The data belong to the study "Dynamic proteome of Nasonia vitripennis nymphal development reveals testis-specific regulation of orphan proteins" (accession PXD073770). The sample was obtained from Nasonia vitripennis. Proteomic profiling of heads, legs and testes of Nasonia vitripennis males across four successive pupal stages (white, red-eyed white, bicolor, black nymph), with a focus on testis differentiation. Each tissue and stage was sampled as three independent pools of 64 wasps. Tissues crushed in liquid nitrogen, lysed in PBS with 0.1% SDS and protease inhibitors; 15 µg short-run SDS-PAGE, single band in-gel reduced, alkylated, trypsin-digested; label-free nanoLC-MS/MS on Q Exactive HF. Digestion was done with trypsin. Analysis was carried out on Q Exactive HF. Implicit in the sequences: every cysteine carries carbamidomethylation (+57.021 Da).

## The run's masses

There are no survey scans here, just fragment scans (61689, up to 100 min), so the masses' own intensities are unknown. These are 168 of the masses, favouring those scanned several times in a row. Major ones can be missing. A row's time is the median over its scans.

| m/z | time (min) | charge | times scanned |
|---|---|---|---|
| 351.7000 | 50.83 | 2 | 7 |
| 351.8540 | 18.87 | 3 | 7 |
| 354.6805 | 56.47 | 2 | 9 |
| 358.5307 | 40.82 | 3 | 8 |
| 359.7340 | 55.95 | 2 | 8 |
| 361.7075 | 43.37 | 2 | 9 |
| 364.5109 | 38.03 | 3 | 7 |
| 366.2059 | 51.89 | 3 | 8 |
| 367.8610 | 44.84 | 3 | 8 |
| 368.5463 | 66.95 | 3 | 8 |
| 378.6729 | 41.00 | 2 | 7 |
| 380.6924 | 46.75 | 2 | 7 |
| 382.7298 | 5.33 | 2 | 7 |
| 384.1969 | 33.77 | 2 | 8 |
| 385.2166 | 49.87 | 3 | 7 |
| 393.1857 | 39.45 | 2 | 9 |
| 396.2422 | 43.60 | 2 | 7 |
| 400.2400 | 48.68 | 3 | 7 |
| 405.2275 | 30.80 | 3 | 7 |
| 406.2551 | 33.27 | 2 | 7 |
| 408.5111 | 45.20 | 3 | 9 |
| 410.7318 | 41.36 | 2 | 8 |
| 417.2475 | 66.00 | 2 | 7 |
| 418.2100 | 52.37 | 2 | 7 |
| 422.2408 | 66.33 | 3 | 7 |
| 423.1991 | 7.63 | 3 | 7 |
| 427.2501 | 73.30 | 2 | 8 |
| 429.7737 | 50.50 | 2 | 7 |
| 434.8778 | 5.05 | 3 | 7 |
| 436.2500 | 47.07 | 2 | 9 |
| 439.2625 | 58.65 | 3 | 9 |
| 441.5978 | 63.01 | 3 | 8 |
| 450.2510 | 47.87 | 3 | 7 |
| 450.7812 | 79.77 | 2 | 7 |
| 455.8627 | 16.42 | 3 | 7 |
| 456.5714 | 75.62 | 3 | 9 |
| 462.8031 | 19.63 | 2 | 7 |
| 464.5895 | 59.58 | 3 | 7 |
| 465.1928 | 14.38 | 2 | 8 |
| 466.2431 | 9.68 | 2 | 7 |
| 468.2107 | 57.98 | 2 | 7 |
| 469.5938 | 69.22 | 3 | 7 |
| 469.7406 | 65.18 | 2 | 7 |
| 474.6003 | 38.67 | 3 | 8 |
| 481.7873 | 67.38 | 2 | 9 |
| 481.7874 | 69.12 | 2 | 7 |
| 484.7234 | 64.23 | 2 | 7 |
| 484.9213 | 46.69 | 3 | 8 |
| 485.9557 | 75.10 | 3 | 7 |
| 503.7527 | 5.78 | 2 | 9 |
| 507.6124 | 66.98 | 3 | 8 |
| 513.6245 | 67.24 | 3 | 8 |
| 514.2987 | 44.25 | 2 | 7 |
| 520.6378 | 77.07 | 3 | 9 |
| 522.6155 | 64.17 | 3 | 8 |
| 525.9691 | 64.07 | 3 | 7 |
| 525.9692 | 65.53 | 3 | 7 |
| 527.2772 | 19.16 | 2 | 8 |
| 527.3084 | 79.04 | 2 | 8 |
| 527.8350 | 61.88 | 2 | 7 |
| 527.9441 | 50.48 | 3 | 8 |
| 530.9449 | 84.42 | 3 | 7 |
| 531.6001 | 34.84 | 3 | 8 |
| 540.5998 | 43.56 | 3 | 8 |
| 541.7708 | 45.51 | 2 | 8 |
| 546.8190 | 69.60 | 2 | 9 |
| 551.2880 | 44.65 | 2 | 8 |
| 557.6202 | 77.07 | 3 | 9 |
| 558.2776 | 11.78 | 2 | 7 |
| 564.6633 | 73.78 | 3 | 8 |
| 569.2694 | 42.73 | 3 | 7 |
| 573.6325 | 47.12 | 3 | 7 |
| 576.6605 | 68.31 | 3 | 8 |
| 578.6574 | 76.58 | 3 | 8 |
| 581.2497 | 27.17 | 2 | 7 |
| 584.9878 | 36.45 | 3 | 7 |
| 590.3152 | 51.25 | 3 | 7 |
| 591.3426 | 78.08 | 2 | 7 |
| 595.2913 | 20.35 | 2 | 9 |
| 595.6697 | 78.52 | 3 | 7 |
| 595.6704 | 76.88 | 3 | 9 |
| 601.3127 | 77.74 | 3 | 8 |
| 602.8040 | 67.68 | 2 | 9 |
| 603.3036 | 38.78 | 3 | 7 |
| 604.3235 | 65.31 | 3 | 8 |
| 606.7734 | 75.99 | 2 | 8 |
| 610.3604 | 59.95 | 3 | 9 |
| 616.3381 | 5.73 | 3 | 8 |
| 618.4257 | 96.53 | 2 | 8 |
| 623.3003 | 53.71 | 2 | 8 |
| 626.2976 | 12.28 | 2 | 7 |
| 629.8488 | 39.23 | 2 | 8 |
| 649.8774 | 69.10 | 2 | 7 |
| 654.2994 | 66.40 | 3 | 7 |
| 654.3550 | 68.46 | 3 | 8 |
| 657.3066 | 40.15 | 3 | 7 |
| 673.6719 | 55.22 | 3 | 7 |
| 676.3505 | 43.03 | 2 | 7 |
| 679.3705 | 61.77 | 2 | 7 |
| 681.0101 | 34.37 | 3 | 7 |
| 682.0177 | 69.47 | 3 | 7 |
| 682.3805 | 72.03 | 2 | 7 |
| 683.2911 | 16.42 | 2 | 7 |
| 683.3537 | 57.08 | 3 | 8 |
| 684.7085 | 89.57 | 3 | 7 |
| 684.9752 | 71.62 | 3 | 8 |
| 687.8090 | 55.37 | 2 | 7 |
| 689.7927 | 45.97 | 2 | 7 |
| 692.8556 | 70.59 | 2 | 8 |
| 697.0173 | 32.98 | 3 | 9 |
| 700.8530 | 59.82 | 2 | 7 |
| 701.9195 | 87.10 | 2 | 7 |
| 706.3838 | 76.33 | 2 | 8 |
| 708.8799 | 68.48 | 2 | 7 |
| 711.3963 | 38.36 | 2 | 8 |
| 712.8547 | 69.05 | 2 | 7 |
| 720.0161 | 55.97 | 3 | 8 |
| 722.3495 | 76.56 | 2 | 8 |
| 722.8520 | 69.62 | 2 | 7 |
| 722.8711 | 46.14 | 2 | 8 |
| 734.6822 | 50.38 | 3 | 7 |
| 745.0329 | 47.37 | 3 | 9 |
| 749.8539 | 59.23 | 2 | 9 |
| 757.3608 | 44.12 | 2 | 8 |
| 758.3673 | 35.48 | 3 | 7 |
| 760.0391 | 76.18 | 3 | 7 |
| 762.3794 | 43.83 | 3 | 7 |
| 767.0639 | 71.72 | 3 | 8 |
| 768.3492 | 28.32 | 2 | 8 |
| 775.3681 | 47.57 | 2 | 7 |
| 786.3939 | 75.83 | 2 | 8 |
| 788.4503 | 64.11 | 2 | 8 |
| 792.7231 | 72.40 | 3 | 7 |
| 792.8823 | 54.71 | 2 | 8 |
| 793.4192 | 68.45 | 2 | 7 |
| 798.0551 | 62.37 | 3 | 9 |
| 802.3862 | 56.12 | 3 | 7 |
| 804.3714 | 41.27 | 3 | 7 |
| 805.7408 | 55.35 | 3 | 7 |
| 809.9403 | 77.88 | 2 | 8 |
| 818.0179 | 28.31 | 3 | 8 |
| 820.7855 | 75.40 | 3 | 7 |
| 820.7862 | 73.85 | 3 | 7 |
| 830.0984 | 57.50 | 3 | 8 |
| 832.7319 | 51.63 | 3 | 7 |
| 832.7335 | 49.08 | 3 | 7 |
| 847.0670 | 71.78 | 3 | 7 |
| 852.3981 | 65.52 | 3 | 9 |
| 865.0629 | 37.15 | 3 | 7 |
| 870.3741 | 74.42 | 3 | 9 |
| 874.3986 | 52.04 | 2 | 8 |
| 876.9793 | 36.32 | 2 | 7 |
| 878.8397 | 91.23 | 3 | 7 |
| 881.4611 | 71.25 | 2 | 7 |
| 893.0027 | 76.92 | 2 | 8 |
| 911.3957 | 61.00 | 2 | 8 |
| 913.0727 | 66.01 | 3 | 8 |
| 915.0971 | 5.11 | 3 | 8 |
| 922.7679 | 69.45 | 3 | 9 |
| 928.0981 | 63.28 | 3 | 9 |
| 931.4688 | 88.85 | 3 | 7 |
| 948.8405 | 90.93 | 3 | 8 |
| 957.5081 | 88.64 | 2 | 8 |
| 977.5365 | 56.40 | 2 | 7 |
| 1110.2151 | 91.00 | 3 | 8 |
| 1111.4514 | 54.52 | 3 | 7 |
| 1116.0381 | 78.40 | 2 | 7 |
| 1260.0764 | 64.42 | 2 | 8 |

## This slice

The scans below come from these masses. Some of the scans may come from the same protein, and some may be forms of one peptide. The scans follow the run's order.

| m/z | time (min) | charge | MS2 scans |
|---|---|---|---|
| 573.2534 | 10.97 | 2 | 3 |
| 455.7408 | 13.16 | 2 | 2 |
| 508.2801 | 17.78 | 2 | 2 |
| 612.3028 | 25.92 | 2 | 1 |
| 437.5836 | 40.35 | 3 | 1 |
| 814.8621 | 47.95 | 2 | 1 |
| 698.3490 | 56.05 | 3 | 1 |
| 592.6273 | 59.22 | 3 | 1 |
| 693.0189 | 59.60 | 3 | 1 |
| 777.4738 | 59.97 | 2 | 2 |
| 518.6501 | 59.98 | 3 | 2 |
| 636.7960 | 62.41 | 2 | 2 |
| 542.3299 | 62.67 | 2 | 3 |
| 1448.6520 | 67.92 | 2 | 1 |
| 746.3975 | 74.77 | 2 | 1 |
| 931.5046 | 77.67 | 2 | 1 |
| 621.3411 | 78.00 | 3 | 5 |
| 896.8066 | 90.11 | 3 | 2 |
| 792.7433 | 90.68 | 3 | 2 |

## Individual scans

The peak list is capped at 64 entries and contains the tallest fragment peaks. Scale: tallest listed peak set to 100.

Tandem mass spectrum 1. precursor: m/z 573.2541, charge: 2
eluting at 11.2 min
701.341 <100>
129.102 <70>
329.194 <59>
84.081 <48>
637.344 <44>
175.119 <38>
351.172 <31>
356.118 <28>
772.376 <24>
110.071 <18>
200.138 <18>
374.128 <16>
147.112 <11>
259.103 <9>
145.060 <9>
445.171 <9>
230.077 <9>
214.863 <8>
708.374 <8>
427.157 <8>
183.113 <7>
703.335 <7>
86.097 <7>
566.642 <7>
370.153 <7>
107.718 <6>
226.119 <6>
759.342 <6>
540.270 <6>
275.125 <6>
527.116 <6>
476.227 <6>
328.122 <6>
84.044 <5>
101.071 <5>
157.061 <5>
Labelled peaks: 175.12 = y_1 +R, 329.19 = y_3 +PG, 476.23 = y_4 +M[+15.9949], 701.34 = y_6 +PQ, 351.17 = y_6++, 772.38 = y_7 +A, 145.06 = b_2 +SG, 259.10 = b_4 +GG, 374.13 = b_5 +D, 445.17 = b_6 +A, 637.34 = y_6-CH4SO, 708.37 = y_7-CH4SO, 356.12 = b_5-H2O, 427.16 = b_6-H2O, 226.12 = int PQ, 230.08 = int GGD, 84.04 = imm. Q-NH3, 101.07 = imm. Q
Possible peptides:
* SGGGDAPQM[+15.9949]PGR: 99%
From: T-complex protein 1 subunit eta (A0A7M6UCQ1)

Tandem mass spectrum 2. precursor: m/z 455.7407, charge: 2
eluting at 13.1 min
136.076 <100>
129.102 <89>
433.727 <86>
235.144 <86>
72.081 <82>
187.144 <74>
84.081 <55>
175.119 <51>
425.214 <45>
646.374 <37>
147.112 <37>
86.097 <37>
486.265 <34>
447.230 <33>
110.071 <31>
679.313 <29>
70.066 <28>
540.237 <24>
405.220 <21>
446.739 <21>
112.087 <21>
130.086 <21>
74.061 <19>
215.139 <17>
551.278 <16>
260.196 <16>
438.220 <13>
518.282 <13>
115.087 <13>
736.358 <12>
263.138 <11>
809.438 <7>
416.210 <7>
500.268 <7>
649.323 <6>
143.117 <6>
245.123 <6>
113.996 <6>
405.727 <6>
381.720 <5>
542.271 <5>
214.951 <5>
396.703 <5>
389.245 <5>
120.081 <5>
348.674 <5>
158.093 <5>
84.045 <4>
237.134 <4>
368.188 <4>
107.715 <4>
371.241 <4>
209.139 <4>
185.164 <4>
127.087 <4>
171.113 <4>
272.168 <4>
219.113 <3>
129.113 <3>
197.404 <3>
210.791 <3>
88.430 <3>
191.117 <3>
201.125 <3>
Labelled peaks: 175.12 = y_1 +R, 425.21 = y_3 +YS, 540.24 = y_4 +D, 348.67 = y_5++ +R, 809.44 = y_6 +L, 405.22 = y_6++, 215.14 = b_2 +TL, 371.24 = b_3 +R, 486.27 = b_4 +D, 649.32 = b_5 +Y, 736.36 = b_6 +S, 158.09 = y_1-NH3, 245.12 = y_2-NH3, 679.31 = y_5-NH3, 396.70 = y_6-NH3++, 74.06 = a_1, 187.14 = a_2, 446.74 = precursor-H2O++, 447.23 = precursor-NH3++, 86.10 = imm. L/I, 112.09 = imm. R-NH3, 129.11 = imm. R, 136.08 = imm. Y
Possible peptides:
* TLRDYSR: 99%
From: T-complex protein 1 subunit eta (A0A7M6UCQ1)

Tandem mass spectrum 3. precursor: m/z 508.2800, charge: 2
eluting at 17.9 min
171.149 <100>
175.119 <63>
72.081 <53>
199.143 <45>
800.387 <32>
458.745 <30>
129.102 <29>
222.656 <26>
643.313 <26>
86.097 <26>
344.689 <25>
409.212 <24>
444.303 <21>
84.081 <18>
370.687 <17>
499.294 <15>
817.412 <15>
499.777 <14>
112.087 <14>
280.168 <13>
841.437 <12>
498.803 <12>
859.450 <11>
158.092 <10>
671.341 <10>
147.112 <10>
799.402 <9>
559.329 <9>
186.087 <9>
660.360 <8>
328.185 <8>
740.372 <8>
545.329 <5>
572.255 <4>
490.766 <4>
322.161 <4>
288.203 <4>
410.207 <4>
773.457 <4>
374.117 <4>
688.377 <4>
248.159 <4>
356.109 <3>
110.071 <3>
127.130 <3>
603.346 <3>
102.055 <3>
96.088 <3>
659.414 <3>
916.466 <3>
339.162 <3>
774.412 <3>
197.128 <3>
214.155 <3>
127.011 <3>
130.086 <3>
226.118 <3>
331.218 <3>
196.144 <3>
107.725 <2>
Labelled peaks: 175.12 = y_1 +R, 331.22 = y_2 +R, 444.30 = y_3 +L, 559.33 = y_4 +D, 280.17 = y_4++, 688.38 = y_5 +E, 344.69 = y_5++, 817.41 = y_6 +E, 409.21 = y_6++, 458.75 = y_7++ +V, 199.14 = b_2 +VV, 328.19 = b_3 +E, 572.26 = b_5 +ED, 841.44 = b_7 +LR, 158.09 = y_1-NH3, 671.34 = y_5-NH3, 799.40 = y_6-H2O, 800.39 = y_6-NH3, 171.15 = a_2, 356.11 = int EED-H2O, 374.12 = int EED, 72.08 = imm. V, 86.10 = imm. L/I, 102.06 = imm. E, 112.09 = imm. R-NH3
Possible peptides:
* VVEEDLRR: 99%
From: T-complex protein 1 subunit eta (A0A7M6UCQ1)

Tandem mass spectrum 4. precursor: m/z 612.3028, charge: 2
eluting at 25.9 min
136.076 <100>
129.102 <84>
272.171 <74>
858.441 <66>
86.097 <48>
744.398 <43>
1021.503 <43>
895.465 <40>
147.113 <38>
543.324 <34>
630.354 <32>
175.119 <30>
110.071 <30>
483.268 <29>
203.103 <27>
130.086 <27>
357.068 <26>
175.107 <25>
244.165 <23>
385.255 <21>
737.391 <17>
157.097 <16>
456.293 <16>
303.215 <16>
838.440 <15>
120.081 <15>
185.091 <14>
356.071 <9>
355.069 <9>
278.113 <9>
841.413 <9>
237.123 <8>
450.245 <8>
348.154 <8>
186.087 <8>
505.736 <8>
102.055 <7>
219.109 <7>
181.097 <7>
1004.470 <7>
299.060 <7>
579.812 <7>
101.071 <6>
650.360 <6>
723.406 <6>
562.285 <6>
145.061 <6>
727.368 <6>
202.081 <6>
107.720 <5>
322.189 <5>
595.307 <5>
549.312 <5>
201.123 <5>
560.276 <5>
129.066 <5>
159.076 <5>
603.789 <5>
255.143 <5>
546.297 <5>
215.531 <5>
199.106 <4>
Labelled peaks: 175.12 = y_1 +R, 272.17 = y_2 +P, 385.26 = y_3 +I, 456.29 = y_4 +A, 543.32 = y_5 +S, 630.35 = y_6 +S, 744.40 = y_7 +N, 858.44 = y_8 +N, 1021.50 = y_9 +Y, 203.10 = b_2 +TT, 255.14 = y_2-NH3, 727.37 = y_7-NH3, 841.41 = y_8-NH3, 1004.47 = y_9-NH3, 185.09 = b_2-H2O, 348.15 = b_3-H2O, 175.11 = a_2, 603.79 = precursor-NH3++, 159.08 = int SA, 202.08 = int NS, 278.11 = int YN, 86.10 = imm. L/I, 136.08 = imm. Y
Possible peptides:
* TTYNNSSAIPR: 99%
From: Paired amphipathic helix protein Sin3a (A0A7M7T8X0)

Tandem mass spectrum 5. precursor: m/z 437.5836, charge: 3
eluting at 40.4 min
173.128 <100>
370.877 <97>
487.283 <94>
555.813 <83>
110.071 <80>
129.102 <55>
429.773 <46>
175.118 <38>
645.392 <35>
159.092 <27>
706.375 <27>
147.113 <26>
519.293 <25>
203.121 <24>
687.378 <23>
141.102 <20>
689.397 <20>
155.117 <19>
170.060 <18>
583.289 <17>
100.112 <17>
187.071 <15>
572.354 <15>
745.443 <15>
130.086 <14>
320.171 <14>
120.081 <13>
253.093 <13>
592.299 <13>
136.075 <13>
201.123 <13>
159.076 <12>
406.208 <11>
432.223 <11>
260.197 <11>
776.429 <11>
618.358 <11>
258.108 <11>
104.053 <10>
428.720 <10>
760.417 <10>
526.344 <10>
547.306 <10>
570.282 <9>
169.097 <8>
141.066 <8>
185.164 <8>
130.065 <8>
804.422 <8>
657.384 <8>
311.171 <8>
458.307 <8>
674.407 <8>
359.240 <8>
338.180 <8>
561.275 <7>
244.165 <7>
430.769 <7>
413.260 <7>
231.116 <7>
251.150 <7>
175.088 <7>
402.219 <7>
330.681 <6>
Labelled peaks: 175.12 = y_1 +R, 674.41 = y_5, 429.77 = y_7++ +AI, 487.28 = y_8++ +D, 555.81 = y_9++ +H, 370.88 = y_9+++, 201.12 = b_2 +SL, 338.18 = b_3 +H, 413.26 = y_3-NH3, 526.34 = y_4-NH3, 657.38 = y_5-NH3, 320.17 = b_3-H2O, 432.22 = b_8-H2O++, 173.13 = a_2, 159.08 = int DA-CO, 187.07 = int DA, 251.15 = int LH, 253.09 = int HD, 104.05 = imm. M, 110.07 = imm. H
Possible peptides:
* SLHDAIMIVRR: 99%
From: T-complex protein 1 subunit eta (A0A7M6UCQ1)

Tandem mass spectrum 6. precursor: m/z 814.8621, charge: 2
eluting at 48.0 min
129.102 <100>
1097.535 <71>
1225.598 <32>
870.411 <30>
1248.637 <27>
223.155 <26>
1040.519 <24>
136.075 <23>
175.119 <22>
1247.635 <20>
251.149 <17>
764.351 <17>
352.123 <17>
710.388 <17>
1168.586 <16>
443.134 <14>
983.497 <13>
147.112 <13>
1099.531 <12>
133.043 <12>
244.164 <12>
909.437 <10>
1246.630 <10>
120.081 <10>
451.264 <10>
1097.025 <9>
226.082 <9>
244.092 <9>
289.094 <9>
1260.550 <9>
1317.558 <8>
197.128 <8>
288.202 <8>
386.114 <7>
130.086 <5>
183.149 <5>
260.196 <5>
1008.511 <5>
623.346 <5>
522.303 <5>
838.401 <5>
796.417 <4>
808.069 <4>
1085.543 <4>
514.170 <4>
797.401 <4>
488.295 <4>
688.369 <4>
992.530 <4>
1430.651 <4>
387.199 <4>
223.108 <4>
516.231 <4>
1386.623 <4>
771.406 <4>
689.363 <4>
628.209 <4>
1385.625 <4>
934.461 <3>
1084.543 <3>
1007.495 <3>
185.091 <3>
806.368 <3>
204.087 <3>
Labelled peaks: 175.12 = y_1 +R, 288.20 = y_2 +L, 451.26 = y_3 +Y, 522.30 = y_4 +A, 623.35 = y_5 +T, 710.39 = y_6 +S, 870.41 = y_7 +C, 983.50 = y_8 +L, 1040.52 = y_9 +G, 1097.54 = y_10 +G, 1168.59 = y_11 +A, 1225.60 = y_12 +G, 1385.63 = y_13 +C, 244.09 = b_2 +EN, 226.08 = b_2-H2O, 386.11 = b_3-H2O, 443.13 = b_4-H2O, 514.17 = b_5-H2O, 628.21 = b_7-H2O, 289.09 = int CGA, 133.04 = imm. C(cam), 136.08 = imm. Y, 1386.62 = y_13 isotope
Possible peptides:
* ENCGAGGLCSTAYLR: 99%
From: Paired amphipathic helix protein Sin3a (A0A7M7T8X0)

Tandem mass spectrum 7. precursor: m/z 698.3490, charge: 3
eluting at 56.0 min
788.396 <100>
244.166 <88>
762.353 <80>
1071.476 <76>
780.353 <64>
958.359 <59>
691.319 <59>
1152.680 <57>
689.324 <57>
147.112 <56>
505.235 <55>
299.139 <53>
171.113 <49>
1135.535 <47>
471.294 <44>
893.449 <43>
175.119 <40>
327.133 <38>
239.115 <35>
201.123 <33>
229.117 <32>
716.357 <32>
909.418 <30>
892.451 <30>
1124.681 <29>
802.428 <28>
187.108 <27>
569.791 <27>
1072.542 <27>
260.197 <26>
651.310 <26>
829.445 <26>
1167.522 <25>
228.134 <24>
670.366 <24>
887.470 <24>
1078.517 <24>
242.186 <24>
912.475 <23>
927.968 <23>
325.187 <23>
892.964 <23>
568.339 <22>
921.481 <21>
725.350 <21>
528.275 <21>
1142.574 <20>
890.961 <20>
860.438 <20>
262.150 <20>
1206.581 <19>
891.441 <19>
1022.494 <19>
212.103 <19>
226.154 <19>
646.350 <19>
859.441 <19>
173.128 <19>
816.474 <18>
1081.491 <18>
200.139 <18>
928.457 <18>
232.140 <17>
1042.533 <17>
Labelled peaks: 175.12 = y_1 +R, 262.15 = y_2 +S, 651.31 = y_5 +M[+15.9949]EL, 780.35 = y_6 +E, 893.45 = y_7 +I, 1078.52 = y_10 +GGA, 1135.54 = y_11 +G, 1206.58 = y_12 +A, 689.32 = b_6, 788.40 = b_7 +V, 887.47 = b_8 +V, 1072.54 = b_11 +AGG, 716.36 = y_6-CH4SO, 762.35 = y_6-H2O, 829.45 = y_7-CH4SO, 1142.57 = y_12-CH4SO, 228.13 = int VAG
Possible peptides:
* M[+15.9949]IKNDAVVAGGGAIEM[+15.9949]ELSR: 99%
From: T-complex protein 1 subunit eta (A0A7M6UCQ1)

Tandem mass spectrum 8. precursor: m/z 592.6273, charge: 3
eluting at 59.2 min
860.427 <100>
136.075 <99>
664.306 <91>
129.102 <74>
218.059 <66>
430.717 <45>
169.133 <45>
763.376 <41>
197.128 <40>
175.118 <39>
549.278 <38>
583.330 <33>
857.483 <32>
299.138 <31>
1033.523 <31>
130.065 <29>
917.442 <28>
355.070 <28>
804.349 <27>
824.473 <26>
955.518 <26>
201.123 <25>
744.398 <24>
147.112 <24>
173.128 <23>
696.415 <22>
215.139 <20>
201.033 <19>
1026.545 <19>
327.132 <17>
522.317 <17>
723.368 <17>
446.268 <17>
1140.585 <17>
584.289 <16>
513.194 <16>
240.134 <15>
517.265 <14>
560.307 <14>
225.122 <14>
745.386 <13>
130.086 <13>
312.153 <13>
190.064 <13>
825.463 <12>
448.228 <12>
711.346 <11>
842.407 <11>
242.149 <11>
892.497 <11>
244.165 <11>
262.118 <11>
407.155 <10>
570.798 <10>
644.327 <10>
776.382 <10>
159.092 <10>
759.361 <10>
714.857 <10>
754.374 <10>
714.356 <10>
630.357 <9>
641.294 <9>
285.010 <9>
Labelled peaks: 175.12 = y_1 +R, 446.27 = y_4 +TGL, 583.33 = y_5 +H, 696.42 = y_6 +L, 824.47 = y_7 +Q, 955.52 = y_8 +M, 1026.55 = y_9 +A, 1140.59 = y_10 +N, 570.80 = y_10++, 644.33 = y_11++ +F, 723.37 = y_13++ +GT, 218.06 = b_2 +GC, 714.36 = y_13-H2O++, 714.86 = y_13-NH3++, 190.06 = a_2
Possible peptides:
* GCIGTFNAMQLHTGLR: 99%
From: AMMECR1 domain-containing protein (A0A7M7QBV7)
Probable co-eluting peptide: YKYGYEIPVDTLCR, charge 3, m/z 592.96; its peaks: 549.28 = y_4, 664.31 = y_5, 763.38 = y_6, 804.35 = b_6, 860.43 = y_7, 917.44 = b_7

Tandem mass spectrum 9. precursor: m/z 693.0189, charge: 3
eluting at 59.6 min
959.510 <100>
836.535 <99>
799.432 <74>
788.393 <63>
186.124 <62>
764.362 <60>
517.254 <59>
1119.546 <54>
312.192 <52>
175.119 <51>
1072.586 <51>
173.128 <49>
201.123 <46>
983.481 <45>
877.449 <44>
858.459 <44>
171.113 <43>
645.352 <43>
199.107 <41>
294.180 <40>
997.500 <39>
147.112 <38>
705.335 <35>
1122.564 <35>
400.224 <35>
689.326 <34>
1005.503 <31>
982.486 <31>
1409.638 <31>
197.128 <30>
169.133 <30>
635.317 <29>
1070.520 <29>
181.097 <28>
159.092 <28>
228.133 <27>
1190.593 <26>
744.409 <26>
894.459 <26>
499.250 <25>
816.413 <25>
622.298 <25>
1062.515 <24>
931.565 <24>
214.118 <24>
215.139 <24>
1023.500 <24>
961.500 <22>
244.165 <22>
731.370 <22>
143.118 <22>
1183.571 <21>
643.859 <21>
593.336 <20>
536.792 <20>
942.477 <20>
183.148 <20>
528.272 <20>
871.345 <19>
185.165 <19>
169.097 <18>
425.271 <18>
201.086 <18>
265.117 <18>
Against scan 7, the neutral mass is about 15.99 Da lighter. The peaks in common include that scan's b_6, b_7 and y_1. Shifted by that mass: that scan's y_5 to 635.32, y_6 to 764.36, y_7 to 877.45, y_10 to 1062.52, y_11 to 1119.55.
Labelled peaks: 175.12 = y_1 +R, 635.32 = y_5, 764.36 = y_6 +E, 877.45 = y_7 +I, 1005.50 = y_9 +GA, 1062.52 = y_10 +G, 1119.55 = y_11 +G, 1190.59 = y_12 +A, 689.33 = b_6, 788.39 = b_7 +V, 197.13 = b_2-CH4SO, 997.50 = b_10-H2O, 528.27 = b_11-NH3++, 1183.57 = b_13-NH3, 228.13 = int VAG
Possible peptides:
* M[+15.9949]IKNDAVVAGGGAIEMELSR: 99%
From: T-complex protein 1 subunit eta (A0A7M6UCQ1)

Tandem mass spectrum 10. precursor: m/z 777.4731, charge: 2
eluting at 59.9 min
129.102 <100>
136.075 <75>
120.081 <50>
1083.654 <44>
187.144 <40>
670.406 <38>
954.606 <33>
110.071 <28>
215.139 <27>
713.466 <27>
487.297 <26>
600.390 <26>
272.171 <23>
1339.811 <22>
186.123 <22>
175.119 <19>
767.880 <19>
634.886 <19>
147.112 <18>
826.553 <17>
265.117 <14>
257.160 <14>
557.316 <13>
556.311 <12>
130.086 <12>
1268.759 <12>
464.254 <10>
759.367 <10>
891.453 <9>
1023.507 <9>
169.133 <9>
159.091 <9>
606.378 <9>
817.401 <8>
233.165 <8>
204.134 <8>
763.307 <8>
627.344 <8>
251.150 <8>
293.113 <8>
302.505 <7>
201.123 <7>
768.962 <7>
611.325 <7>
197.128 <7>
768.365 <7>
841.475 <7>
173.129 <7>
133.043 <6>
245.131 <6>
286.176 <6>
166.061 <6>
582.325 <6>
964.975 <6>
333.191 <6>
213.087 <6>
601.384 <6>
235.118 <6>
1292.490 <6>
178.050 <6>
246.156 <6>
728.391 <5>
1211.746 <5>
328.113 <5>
Labelled peaks: 175.12 = y_1 +R, 246.16 = y_2 +A, 487.30 = y_5 +GAI, 600.39 = y_6 +I, 713.47 = y_7 +I, 826.55 = y_8 +L, 954.61 = y_9 +Q, 1083.65 = y_10 +E, 1211.75 = y_11 +K, 606.38 = y_11++, 1268.76 = y_12 +G, 634.89 = y_12++, 1339.81 = y_13 +A, 670.41 = y_13++, 215.14 = b_2 +TI, 286.18 = b_3 +A, 728.39 = b_7, 841.48 = b_8 +L, 197.13 = b_2-H2O, 582.33 = b_6-H2O, 187.14 = a_2, 768.96 = precursor-NH3++, 186.12 = int GK, 257.16 = int AGK
Possible peptides:
* TIAGKEQLIIGAIAR: 99%
From: T-complex protein 1 subunit eta (A0A7M6UCQ1)

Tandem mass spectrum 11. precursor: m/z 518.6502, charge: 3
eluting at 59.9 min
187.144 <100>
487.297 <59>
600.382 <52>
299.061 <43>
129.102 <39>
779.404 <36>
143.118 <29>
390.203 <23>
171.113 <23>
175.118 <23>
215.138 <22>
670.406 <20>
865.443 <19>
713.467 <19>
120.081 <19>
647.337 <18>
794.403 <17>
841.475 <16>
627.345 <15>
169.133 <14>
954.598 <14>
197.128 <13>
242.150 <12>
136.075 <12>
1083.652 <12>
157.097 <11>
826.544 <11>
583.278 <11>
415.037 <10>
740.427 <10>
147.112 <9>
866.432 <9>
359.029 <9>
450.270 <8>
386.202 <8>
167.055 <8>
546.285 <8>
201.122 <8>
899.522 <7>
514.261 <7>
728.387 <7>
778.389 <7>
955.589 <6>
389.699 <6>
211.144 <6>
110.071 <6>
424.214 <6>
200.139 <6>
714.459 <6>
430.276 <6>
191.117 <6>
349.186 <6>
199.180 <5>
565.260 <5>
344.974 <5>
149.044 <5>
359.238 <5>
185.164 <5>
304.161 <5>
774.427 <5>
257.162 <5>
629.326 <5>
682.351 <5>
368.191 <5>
Same neutral mass as scan 10, in a different charge state and at about the same time. Recurring here: scan 10's y_1, y_5, y_6, y_7, y_8, y_9, y_10 and y_13++.
Labelled peaks: 175.12 = y_1 +R, 359.24 = y_3 +IA, 430.28 = y_4 +A, 487.30 = y_5 +G, 600.38 = y_6 +I, 713.47 = y_7 +I, 826.54 = y_8 +L, 954.60 = y_9 +Q, 1083.65 = y_10 +E, 670.41 = y_13++ +AGK, 215.14 = b_2 +TI, 728.39 = b_7, 841.48 = b_8 +L, 197.13 = b_2-H2O, 187.14 = a_2, 143.12 = int IG-CO, 171.11 = int IG, 242.15 = int QL, 257.16 = int AGK, 368.19 = int KEQ-H2O, 386.20 = int KEQ
Possible peptides:
* TIAGKEQLIIGAIAR: 99%
From: T-complex protein 1 subunit eta (A0A7M6UCQ1)

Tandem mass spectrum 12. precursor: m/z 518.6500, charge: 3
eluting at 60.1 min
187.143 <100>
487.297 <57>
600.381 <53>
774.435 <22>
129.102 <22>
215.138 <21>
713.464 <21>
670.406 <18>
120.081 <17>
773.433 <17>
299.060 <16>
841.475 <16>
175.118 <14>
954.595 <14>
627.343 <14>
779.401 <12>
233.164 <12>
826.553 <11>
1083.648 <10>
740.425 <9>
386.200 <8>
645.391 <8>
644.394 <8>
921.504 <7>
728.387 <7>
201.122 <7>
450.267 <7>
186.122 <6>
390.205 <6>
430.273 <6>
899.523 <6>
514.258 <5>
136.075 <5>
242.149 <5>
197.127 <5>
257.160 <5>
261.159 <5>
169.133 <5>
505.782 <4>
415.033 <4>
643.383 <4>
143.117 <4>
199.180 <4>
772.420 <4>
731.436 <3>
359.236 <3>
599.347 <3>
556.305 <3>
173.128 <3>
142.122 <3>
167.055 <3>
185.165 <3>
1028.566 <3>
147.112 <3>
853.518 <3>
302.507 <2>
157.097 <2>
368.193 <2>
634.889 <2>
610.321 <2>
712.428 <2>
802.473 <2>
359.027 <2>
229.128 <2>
The same precursor as scan 11 and at about the same time. Recurring here: that scan's y_4, y_5, y_6, y_7, y_8, y_9, y_10 and y_13++.
Labelled peaks: 175.12 = y_1 +R, 359.24 = y_3 +IA, 430.27 = y_4 +A, 487.30 = y_5 +G, 600.38 = y_6 +I, 713.46 = y_7 +I, 826.55 = y_8 +L, 954.60 = y_9 +Q, 1083.65 = y_10 +E, 634.89 = y_12++ +GK, 670.41 = y_13++ +A, 215.14 = b_2 +TI, 728.39 = b_7, 841.48 = b_8 +L, 229.13 = y_2-NH3, 197.13 = b_2-H2O, 187.14 = a_2, 186.12 = int GK, 242.15 = int QL, 257.16 = int AGK, 368.19 = int KEQ-H2O, 386.20 = int KEQ
Possible peptides:
* TIAGKEQLIIGAIAR: 99%
From: T-complex protein 1 subunit eta (A0A7M6UCQ1)

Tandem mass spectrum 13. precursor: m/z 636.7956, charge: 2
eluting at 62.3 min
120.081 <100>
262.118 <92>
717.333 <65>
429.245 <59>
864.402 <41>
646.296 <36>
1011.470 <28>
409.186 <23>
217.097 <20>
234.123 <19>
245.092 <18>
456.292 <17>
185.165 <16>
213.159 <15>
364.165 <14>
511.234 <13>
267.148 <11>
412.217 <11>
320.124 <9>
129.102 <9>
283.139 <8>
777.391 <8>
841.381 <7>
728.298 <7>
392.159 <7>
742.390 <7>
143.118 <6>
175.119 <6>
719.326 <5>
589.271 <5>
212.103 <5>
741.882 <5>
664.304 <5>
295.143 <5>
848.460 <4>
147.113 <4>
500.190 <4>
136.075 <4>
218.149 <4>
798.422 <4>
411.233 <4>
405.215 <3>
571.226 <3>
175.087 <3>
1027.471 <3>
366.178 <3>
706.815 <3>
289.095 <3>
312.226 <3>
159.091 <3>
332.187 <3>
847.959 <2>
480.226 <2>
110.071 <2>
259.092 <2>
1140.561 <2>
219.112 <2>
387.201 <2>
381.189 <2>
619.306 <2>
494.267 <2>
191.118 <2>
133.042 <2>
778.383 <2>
Labelled peaks: 147.11 = y_1 +K, 218.15 = y_2 +A, 429.25 = y_4 +PN, 589.27 = y_5 +C, 295.14 = y_5++, 646.30 = y_6 +G, 717.33 = y_7 +A, 864.40 = y_8 +F, 1011.47 = y_9 +F, 262.12 = b_2 +FN, 409.19 = b_3 +F, 129.10 = y_1-H2O, 411.23 = y_4-H2O, 412.22 = y_4-NH3, 245.09 = b_2-NH3, 392.16 = b_3-NH3, 234.12 = a_2, 381.19 = a_3, 191.12 = int FA-CO, 212.10 = int PN, 219.11 = int FA, 283.14 = int PNA, 289.10 = int AGC, 366.18 = int FFA, 480.23 = int NFFA, 120.08 = imm. F, 133.04 = imm. C(cam)
Possible peptides:
* FNFFAGCPNAK: 99%
From: T-complex protein 1 subunit eta (A0A7M6UCQ1)

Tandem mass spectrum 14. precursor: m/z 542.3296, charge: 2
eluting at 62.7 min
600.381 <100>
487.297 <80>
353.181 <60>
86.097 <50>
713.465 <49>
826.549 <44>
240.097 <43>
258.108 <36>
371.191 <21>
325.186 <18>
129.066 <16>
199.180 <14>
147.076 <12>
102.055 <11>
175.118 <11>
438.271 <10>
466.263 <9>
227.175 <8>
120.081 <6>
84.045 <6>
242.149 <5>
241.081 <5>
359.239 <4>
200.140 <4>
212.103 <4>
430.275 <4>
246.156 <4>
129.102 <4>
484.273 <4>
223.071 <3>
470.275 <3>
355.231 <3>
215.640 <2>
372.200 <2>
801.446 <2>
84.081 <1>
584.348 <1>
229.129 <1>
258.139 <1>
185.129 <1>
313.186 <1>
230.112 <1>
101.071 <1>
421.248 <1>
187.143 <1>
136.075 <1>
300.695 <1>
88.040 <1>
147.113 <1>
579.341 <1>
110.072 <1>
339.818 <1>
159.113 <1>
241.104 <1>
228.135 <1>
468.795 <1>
Compared with scan 12, this peptide measures about 470.28 Da lighter. Shared peaks include that scan's y_1, y_3, y_4, y_5, y_6, y_7 and y_8. Moved by the same mass: that scan's b_7 to 258.11 (b_2 here), b_8 to 371.19 (b_3 here).
Labelled peaks: 175.12 = y_1 +R, 246.16 = y_2 +A, 359.24 = y_3 +I, 430.28 = y_4 +A, 487.30 = y_5 +G, 600.38 = y_6 +I, 300.70 = y_6++, 713.47 = y_7 +I, 826.55 = y_8 +L, 258.11 = b_2 +EQ, 371.19 = b_3 +L, 484.27 = b_4 +I, 229.13 = y_2-NH3, 470.28 = y_5-NH3, 240.10 = b_2-H2O, 241.08 = b_2-NH3, 353.18 = b_3-H2O, 466.26 = b_4-H2O, 102.06 = a_1, 230.11 = a_2, 129.07 = int GA, 185.13 = int AI, 199.18 = int LI-CO, 227.18 = int LI, 242.15 = int QL, 313.19 = int GAIA, 355.23 = int QLI, 84.05 = imm. E-H2O, 86.10 = imm. L/I, 101.07 = imm. Q
Possible peptides:
* EQLIIGAIAR: 99%
From: T-complex protein 1 subunit eta (A0A7M6UCQ1)

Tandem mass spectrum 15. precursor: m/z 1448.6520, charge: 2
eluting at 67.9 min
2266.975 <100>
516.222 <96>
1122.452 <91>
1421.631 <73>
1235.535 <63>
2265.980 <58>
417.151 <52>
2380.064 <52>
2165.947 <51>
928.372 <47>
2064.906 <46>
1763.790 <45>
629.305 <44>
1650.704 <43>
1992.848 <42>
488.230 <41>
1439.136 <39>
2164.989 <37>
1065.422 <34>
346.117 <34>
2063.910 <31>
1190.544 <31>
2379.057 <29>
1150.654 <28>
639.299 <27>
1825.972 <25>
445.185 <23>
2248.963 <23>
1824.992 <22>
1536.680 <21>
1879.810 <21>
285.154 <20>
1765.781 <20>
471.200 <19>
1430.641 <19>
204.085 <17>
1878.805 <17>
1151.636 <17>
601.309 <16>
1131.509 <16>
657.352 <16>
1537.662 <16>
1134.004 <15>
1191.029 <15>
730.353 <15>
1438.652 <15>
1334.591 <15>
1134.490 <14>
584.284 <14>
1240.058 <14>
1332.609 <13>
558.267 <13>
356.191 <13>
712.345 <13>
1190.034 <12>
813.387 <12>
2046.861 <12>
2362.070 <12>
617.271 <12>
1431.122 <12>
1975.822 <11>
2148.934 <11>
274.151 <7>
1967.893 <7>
Labelled peaks: 639.30 = y_5, 928.37 = y_7 +CE, 1065.42 = y_8 +H, 1122.45 = y_9 +G, 1235.54 = y_10 +L, 1334.59 = y_11 +V, 1421.63 = y_12 +S, 1536.68 = y_13 +D, 1650.70 = y_14 +N, 1763.79 = y_15 +I, 1878.81 = y_16 +D, 1992.85 = y_17 +N, 2063.91 = y_18 +A, 2265.98 = y_20 +TT, 2379.06 = y_21 +I, 1190.03 = y_21++, 346.12 = b_4, 417.15 = b_5 +A, 516.22 = b_6 +V, 629.31 = b_7 +I, 730.35 = b_8 +T, 1131.51 = b_12, 1975.82 = y_17-NH3, 2046.86 = y_18-NH3, 2248.96 = y_20-NH3, 2362.07 = y_21-NH3, 712.35 = b_8-H2O, 813.39 = b_9-H2O, 488.23 = a_6, 601.31 = a_7, 1438.65 = precursor-H2O++, 1439.14 = precursor-NH3++, 285.15 = int GGAV, 1190.54 = y_21++ isotope, 1879.81 = y_16 isotope, 2064.91 = y_18 isotope, 2266.98 = y_20 isotope, 2380.06 = y_21 isotope
Possible peptides:
* ACGGAVITTANDINDSVLGHCESFEEK via the M+2 peak: 85%
* ACGGAVITTAN[+0.9840]DINDSVLGHCESFEEK via the M+1 peak: 15%
From: T-complex protein 1 subunit eta (A0A7M6UCQ1)

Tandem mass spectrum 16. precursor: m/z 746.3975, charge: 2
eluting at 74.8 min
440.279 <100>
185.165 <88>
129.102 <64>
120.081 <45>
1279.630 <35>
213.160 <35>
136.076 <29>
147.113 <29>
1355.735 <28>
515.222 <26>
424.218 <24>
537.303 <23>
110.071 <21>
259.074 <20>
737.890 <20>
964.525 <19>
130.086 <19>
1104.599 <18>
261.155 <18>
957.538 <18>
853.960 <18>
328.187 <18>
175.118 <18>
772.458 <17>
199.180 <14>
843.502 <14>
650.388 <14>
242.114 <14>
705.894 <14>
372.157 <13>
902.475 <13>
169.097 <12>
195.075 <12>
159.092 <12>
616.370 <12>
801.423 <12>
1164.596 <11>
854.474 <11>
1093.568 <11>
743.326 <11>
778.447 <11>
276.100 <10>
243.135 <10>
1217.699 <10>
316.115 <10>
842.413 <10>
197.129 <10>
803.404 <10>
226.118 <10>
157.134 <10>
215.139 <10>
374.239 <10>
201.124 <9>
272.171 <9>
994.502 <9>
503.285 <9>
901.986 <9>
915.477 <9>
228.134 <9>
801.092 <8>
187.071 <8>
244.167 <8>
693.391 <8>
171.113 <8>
Labelled peaks: 147.11 = y_1 +K, 261.16 = y_2 +N, 424.22 = y_3 +Y, 537.30 = y_4 +L, 650.39 = y_5 +I, 778.45 = y_6 +Q, 964.53 = y_7 +W, 1093.57 = y_8 +E, 1164.60 = y_9 +A, 1279.63 = y_10 +D, 213.16 = b_2 +IV, 328.19 = b_3 +D, 129.10 = y_1-H2O, 130.09 = y_1-NH3, 185.17 = a_2, 316.12 = int DAE, 515.22 = int AEWQ, 136.08 = imm. Y, 159.09 = imm. W
Possible peptides:
* IVDAEWQILYNK: 99%
From: T-complex protein 1 subunit eta (A0A7M6UCQ1)

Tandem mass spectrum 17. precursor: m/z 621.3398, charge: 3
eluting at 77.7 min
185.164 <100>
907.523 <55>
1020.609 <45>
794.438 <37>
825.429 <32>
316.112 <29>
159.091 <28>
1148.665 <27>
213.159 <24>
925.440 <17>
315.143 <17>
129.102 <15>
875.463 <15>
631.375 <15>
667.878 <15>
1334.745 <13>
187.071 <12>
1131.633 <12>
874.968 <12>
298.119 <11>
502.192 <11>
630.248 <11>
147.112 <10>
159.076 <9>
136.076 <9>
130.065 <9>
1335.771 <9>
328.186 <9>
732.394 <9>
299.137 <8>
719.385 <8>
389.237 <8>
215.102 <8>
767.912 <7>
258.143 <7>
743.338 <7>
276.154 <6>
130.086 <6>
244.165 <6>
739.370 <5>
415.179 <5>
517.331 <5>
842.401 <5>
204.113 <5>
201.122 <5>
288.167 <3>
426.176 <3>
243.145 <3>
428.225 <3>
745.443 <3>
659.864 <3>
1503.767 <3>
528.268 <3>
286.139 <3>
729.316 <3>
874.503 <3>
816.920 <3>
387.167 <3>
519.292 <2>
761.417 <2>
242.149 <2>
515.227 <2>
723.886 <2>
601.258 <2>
Compared with scan 16, the neutral mass is about 370.22 Da heavier. Recurring here: that scan's b_2, b_3 and y_1. Moved by the same mass: that scan's y_2 to 631.38 (y_5 here), y_3 to 794.44 (y_6 here), y_4 to 907.52 (y_7 here), y_5 to 1020.61 (y_8 here), y_6 to 1148.67 (y_9 here).
Labelled peaks: 147.11 = y_1 +K, 276.15 = y_2 +E, 389.24 = y_3 +L, 517.33 = y_4 +K, 631.38 = y_5 +N, 794.44 = y_6 +Y, 907.52 = y_7 +L, 1020.61 = y_8 +I, 1148.67 = y_9 +Q, 1334.75 = y_10 +W, 667.88 = y_10++, 732.39 = y_11++ +E, 767.91 = y_12++ +A, 825.43 = y_13++ +D, 874.97 = y_14++ +V, 213.16 = b_2 +IV, 328.19 = b_3 +D, 528.27 = b_5 +AE, 842.40 = b_7 +WQ, 129.10 = y_1-H2O, 130.09 = y_1-NH3, 258.14 = y_2-H2O, 1131.63 = y_9-NH3, 723.89 = y_11-NH3++, 816.92 = y_13-NH3++, 185.16 = a_2, 159.08 = int DA-CO, 187.07 = int DA, 215.10 = int VD, 242.15 = int QI, 243.15 = int NK, 286.14 = int VDA, 315.14 = int WQ, 316.11 = int DAE, 387.17 = int AEW, 415.18 = int VDAE, 428.23 = int WQI, 502.19 = int DAEW, 515.23 = int AEWQ, 519.29 = int LYNK, 136.08 = imm. Y, 159.09 = imm. W, 875.46 = y_14++ isotope
Possible peptides:
* IVDAEWQILYNKLEK: 99%
From: T-complex protein 1 subunit eta (A0A7M6UCQ1)

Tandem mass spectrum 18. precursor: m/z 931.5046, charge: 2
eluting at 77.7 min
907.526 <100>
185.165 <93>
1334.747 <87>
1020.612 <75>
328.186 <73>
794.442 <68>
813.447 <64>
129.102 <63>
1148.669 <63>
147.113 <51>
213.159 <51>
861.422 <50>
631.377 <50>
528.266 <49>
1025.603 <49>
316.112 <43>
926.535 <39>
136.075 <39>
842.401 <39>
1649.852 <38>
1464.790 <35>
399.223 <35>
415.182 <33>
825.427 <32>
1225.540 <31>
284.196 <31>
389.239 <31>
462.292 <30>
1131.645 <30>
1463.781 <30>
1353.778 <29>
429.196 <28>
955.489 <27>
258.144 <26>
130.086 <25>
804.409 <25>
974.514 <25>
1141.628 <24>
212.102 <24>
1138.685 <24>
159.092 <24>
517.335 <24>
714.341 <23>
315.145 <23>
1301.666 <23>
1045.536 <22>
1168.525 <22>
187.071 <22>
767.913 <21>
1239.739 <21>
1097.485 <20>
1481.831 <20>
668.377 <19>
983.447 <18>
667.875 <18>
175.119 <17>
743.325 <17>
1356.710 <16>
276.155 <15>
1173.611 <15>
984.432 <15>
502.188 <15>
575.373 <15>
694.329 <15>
Same neutral mass as scan 17, in a different charge state and at about the same time. Recurring here: that scan's y_6, y_7, y_8, y_9, y_10, y_10++, y_12++ and y_13++.
Labelled peaks: 147.11 = y_1 +K, 276.16 = y_2 +E, 389.24 = y_3 +L, 517.34 = y_4 +K, 631.38 = y_5 +N, 794.44 = y_6 +Y, 907.53 = y_7 +L, 1020.61 = y_8 +I, 1148.67 = y_9 +Q, 1334.75 = y_10 +W, 667.88 = y_10++, 1463.78 = y_11 +E, 767.91 = y_12++ +A, 1649.85 = y_13 +D, 825.43 = y_13++, 213.16 = b_2 +IV, 328.19 = b_3 +D, 399.22 = b_4 +A, 528.27 = b_5 +E, 714.34 = b_6 +W, 842.40 = b_7 +Q, 955.49 = b_8 +I, 129.10 = y_1-H2O, 130.09 = y_1-NH3, 258.14 = y_2-H2O, 1131.65 = y_9-NH3, 185.17 = a_2, 187.07 = int DA, 315.15 = int WQ, 316.11 = int DAE, 415.18 = int VDAE, 136.08 = imm. Y, 159.09 = imm. W, 668.38 = y_10++ isotope, 1464.79 = y_11 isotope
Possible peptides:
* IVDAEWQILYNKLEK: 99%
From: T-complex protein 1 subunit eta (A0A7M6UCQ1)
Probable co-eluting peptide: HTGPGIMSMANAGPNTNGSQFFITTIK, charge 3, m/z 931.46; its peaks: 462.29 = y_4, 575.37 = y_5, 694.33 = b_7, 983.45 = b_10, 1097.49 = b_11, 1141.63 = y_10, 1168.53 = b_12, 1225.54 = b_13, 1356.71 = y_12

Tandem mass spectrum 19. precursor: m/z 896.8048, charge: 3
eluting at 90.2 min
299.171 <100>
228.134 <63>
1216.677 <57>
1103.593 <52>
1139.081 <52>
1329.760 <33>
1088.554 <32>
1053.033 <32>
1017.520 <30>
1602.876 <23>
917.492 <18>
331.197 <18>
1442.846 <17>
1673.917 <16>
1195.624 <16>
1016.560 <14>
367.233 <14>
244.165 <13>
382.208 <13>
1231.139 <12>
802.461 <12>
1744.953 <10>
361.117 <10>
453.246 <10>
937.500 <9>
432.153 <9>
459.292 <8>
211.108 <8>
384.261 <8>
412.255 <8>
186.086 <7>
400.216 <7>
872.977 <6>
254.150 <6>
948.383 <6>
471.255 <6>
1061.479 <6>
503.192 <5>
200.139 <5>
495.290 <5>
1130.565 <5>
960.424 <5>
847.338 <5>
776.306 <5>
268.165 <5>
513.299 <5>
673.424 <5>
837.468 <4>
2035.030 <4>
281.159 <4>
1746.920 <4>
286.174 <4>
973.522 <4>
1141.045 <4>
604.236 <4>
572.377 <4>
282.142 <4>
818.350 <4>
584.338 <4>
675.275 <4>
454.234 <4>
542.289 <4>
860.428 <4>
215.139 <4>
Labelled peaks: 244.17 = y_2 +PK, 331.20 = y_3 +S, 459.29 = y_4 +K, 572.38 = y_5 +I, 673.42 = y_6 +T, 802.46 = y_7 +E, 917.49 = y_8 +D, 1016.56 = y_9 +V, 1103.59 = y_10 +S, 1216.68 = y_11 +L, 1329.76 = y_12 +I, 1442.85 = y_13 +L, 1602.88 = y_14 +C, 1673.92 = y_15 +A, 1744.95 = y_16 +A, 872.98 = y_16++, 937.50 = y_17++ +E, 1017.52 = y_18++ +C, 1053.03 = y_19++ +A, 1088.55 = y_20++ +A, 1139.08 = y_21++ +T, 1195.62 = y_22++ +L, 1231.14 = y_23++ +A, 228.13 = b_2 +IN, 299.17 = b_3 +A, 412.26 = b_4 +L, 513.30 = b_5 +T, 584.34 = b_6 +A, 1130.57 = y_21-NH3++, 211.11 = b_2-NH3, 281.16 = b_3-H2O, 282.14 = b_3-NH3, 495.29 = b_5-H2O, 200.14 = a_2, 384.26 = a_4, 186.09 = int NA, 215.14 = int LT, 268.17 = int ALT-H2O, 286.17 = int ALT, 361.12 = int ACE, 400.22 = int NALT, 432.15 = int AACE
Possible peptides:
* INALTAACEAACLILSVDETIKSPK: 99%
From: T-complex protein 1 subunit eta (A0A7M6UCQ1)

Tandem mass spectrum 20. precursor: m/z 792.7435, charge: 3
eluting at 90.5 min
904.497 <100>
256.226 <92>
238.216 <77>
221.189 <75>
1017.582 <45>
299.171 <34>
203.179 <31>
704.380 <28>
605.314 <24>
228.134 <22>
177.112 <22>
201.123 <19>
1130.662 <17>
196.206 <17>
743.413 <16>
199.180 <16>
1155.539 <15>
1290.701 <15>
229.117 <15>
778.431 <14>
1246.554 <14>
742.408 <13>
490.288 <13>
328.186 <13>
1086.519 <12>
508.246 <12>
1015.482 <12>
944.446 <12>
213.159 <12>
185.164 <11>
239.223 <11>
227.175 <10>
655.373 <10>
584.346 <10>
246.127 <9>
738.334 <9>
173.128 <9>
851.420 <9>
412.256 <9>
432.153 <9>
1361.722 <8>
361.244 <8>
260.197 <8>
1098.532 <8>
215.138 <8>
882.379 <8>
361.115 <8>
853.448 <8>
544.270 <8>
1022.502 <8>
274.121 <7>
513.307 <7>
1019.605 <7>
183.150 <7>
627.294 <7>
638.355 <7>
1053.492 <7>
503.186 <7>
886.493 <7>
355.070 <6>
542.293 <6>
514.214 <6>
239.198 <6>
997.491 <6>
Relative to scan 19, the neutral mass is about 312.18 Da lighter. Recurring here: scan 19's b_2, b_3, b_4, b_5 and b_6. Moved by the same mass: that scan's y_5 to 260.20 (y_2 here), y_6 to 361.24 (y_3 here), y_7 to 490.29 (y_4 here), y_8 to 605.31 (y_5 here), y_9 to 704.38 (y_6 here).
Labelled peaks: 260.20 = y_2 +IK, 361.24 = y_3 +T, 490.29 = y_4 +E, 605.31 = y_5 +D, 704.38 = y_6 +V, 904.50 = y_8 +LS, 1017.58 = y_9 +I, 1130.66 = y_10 +L, 1290.70 = y_11 +C, 1361.72 = y_12 +A, 228.13 = b_2 +IN, 299.17 = b_3 +A, 412.26 = b_4 +L, 513.31 = b_5 +T, 584.35 = b_6 +A, 655.37 = b_7 +A, 944.45 = b_9 +CE, 1015.48 = b_10 +A, 1086.52 = b_11 +A, 1246.55 = b_12 +C, 886.49 = y_8-H2O, 638.36 = b_7-NH3, 997.49 = b_10-H2O, 361.12 = int ACE, 432.15 = int AACE
Possible peptides:
* INALTAACEAACLILSVDETIK: 99%
From: T-complex protein 1 subunit eta (A0A7M6UCQ1)

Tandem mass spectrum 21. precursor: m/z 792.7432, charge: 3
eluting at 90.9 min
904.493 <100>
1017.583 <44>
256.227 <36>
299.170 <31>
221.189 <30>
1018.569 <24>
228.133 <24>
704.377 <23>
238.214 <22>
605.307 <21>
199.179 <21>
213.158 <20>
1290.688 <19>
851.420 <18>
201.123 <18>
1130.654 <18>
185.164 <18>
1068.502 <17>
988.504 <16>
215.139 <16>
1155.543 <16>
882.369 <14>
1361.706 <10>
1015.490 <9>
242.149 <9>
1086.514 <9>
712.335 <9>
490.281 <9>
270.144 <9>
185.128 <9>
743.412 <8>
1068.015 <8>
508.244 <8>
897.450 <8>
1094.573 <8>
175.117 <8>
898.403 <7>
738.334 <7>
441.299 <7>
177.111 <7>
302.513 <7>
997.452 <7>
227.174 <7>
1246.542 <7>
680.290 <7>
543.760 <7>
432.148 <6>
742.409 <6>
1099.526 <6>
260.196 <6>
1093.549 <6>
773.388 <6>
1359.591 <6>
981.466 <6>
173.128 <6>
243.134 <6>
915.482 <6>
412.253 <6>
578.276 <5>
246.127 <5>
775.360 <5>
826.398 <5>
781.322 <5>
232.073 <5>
Same precursor as scan 20 and at about the same time. Recurring here: scan 20's y_4, y_5, y_6, y_8, y_9, y_10, y_11 and y_12.
Labelled peaks: 260.20 = y_2 +IK, 490.28 = y_4 +ET, 605.31 = y_5 +D, 704.38 = y_6 +V, 904.49 = y_8 +LS, 1017.58 = y_9 +I, 1130.65 = y_10 +L, 1290.69 = y_11 +C, 1361.71 = y_12 +A, 228.13 = b_2 +IN, 299.17 = b_3 +A, 412.25 = b_4 +L, 1015.49 = b_10, 1086.51 = b_11 +A, 1246.54 = b_12 +C, 773.39 = y_7-H2O, 1068.50 = b_11-H2O
Possible peptides:
* INALTAACEAACLILSVDETIK: 99%
From: T-complex protein 1 subunit eta (A0A7M6UCQ1)

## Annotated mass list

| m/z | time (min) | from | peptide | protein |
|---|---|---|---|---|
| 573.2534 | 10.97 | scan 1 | SGGGDAPQM[+15.9949]PGR | T-complex protein 1 subunit eta (A0A7M6UCQ1) |
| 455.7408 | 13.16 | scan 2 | TLRDYSR | T-complex protein 1 subunit eta (A0A7M6UCQ1) |
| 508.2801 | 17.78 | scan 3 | VVEEDLRR | T-complex protein 1 subunit eta (A0A7M6UCQ1) |
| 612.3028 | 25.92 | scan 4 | TTYNNSSAIPR | Paired amphipathic helix protein Sin3a (A0A7M7T8X0) |
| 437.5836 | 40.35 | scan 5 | SLHDAIMIVRR | T-complex protein 1 subunit eta (A0A7M6UCQ1) |
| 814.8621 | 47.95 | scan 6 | ENCGAGGLCSTAYLR | Paired amphipathic helix protein Sin3a (A0A7M7T8X0) |
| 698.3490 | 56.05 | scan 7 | M[+15.9949]IKNDAVVAGGGAIEM[+15.9949]ELSR | T-complex protein 1 subunit eta (A0A7M6UCQ1) |
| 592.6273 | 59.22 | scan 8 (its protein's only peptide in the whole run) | GCIGTFNAMQLHTGLR | AMMECR1 domain-containing protein (A0A7M7QBV7) (rests on one peptide) |
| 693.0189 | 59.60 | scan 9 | M[+15.9949]IKNDAVVAGGGAIEMELSR | T-complex protein 1 subunit eta (A0A7M6UCQ1) |
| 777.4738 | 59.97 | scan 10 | TIAGKEQLIIGAIAR | T-complex protein 1 subunit eta (A0A7M6UCQ1) |
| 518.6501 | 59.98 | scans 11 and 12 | TIAGKEQLIIGAIAR | T-complex protein 1 subunit eta (A0A7M6UCQ1) |
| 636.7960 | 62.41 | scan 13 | FNFFAGCPNAK | T-complex protein 1 subunit eta (A0A7M6UCQ1) |
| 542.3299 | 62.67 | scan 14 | EQLIIGAIAR | T-complex protein 1 subunit eta (A0A7M6UCQ1) |
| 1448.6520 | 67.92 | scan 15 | ACGGAVITTANDINDSVLGHCESFEEK via the M+2 peak | T-complex protein 1 subunit eta (A0A7M6UCQ1) |
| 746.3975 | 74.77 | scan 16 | IVDAEWQILYNK | T-complex protein 1 subunit eta (A0A7M6UCQ1) |
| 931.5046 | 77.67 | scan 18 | IVDAEWQILYNKLEK | T-complex protein 1 subunit eta (A0A7M6UCQ1) |
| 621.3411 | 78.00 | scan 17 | IVDAEWQILYNKLEK | T-complex protein 1 subunit eta (A0A7M6UCQ1) |
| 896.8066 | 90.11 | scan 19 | INALTAACEAACLILSVDETIKSPK | T-complex protein 1 subunit eta (A0A7M6UCQ1) |
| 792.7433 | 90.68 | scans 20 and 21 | INALTAACEAACLILSVDETIK | T-complex protein 1 subunit eta (A0A7M6UCQ1) |

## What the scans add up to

- Scans 1, 2, 3, 5, 7, 9, 10, 11, 12, 13, 14, 15, 16, 17, 18, 19, 20 and 21: 13 peptides of T-complex protein 1 subunit eta (A0A7M6UCQ1). These scans cover residues 265-279, 313-320, 324-350, 357-367, 387-439 and 499-535 of its 541 residues.
- Scans 4 and 6: 2 peptides of Paired amphipathic helix protein Sin3a (A0A7M7T8X0). These scans cover residues 496-506 and 1250-1264 of its 1580 residues.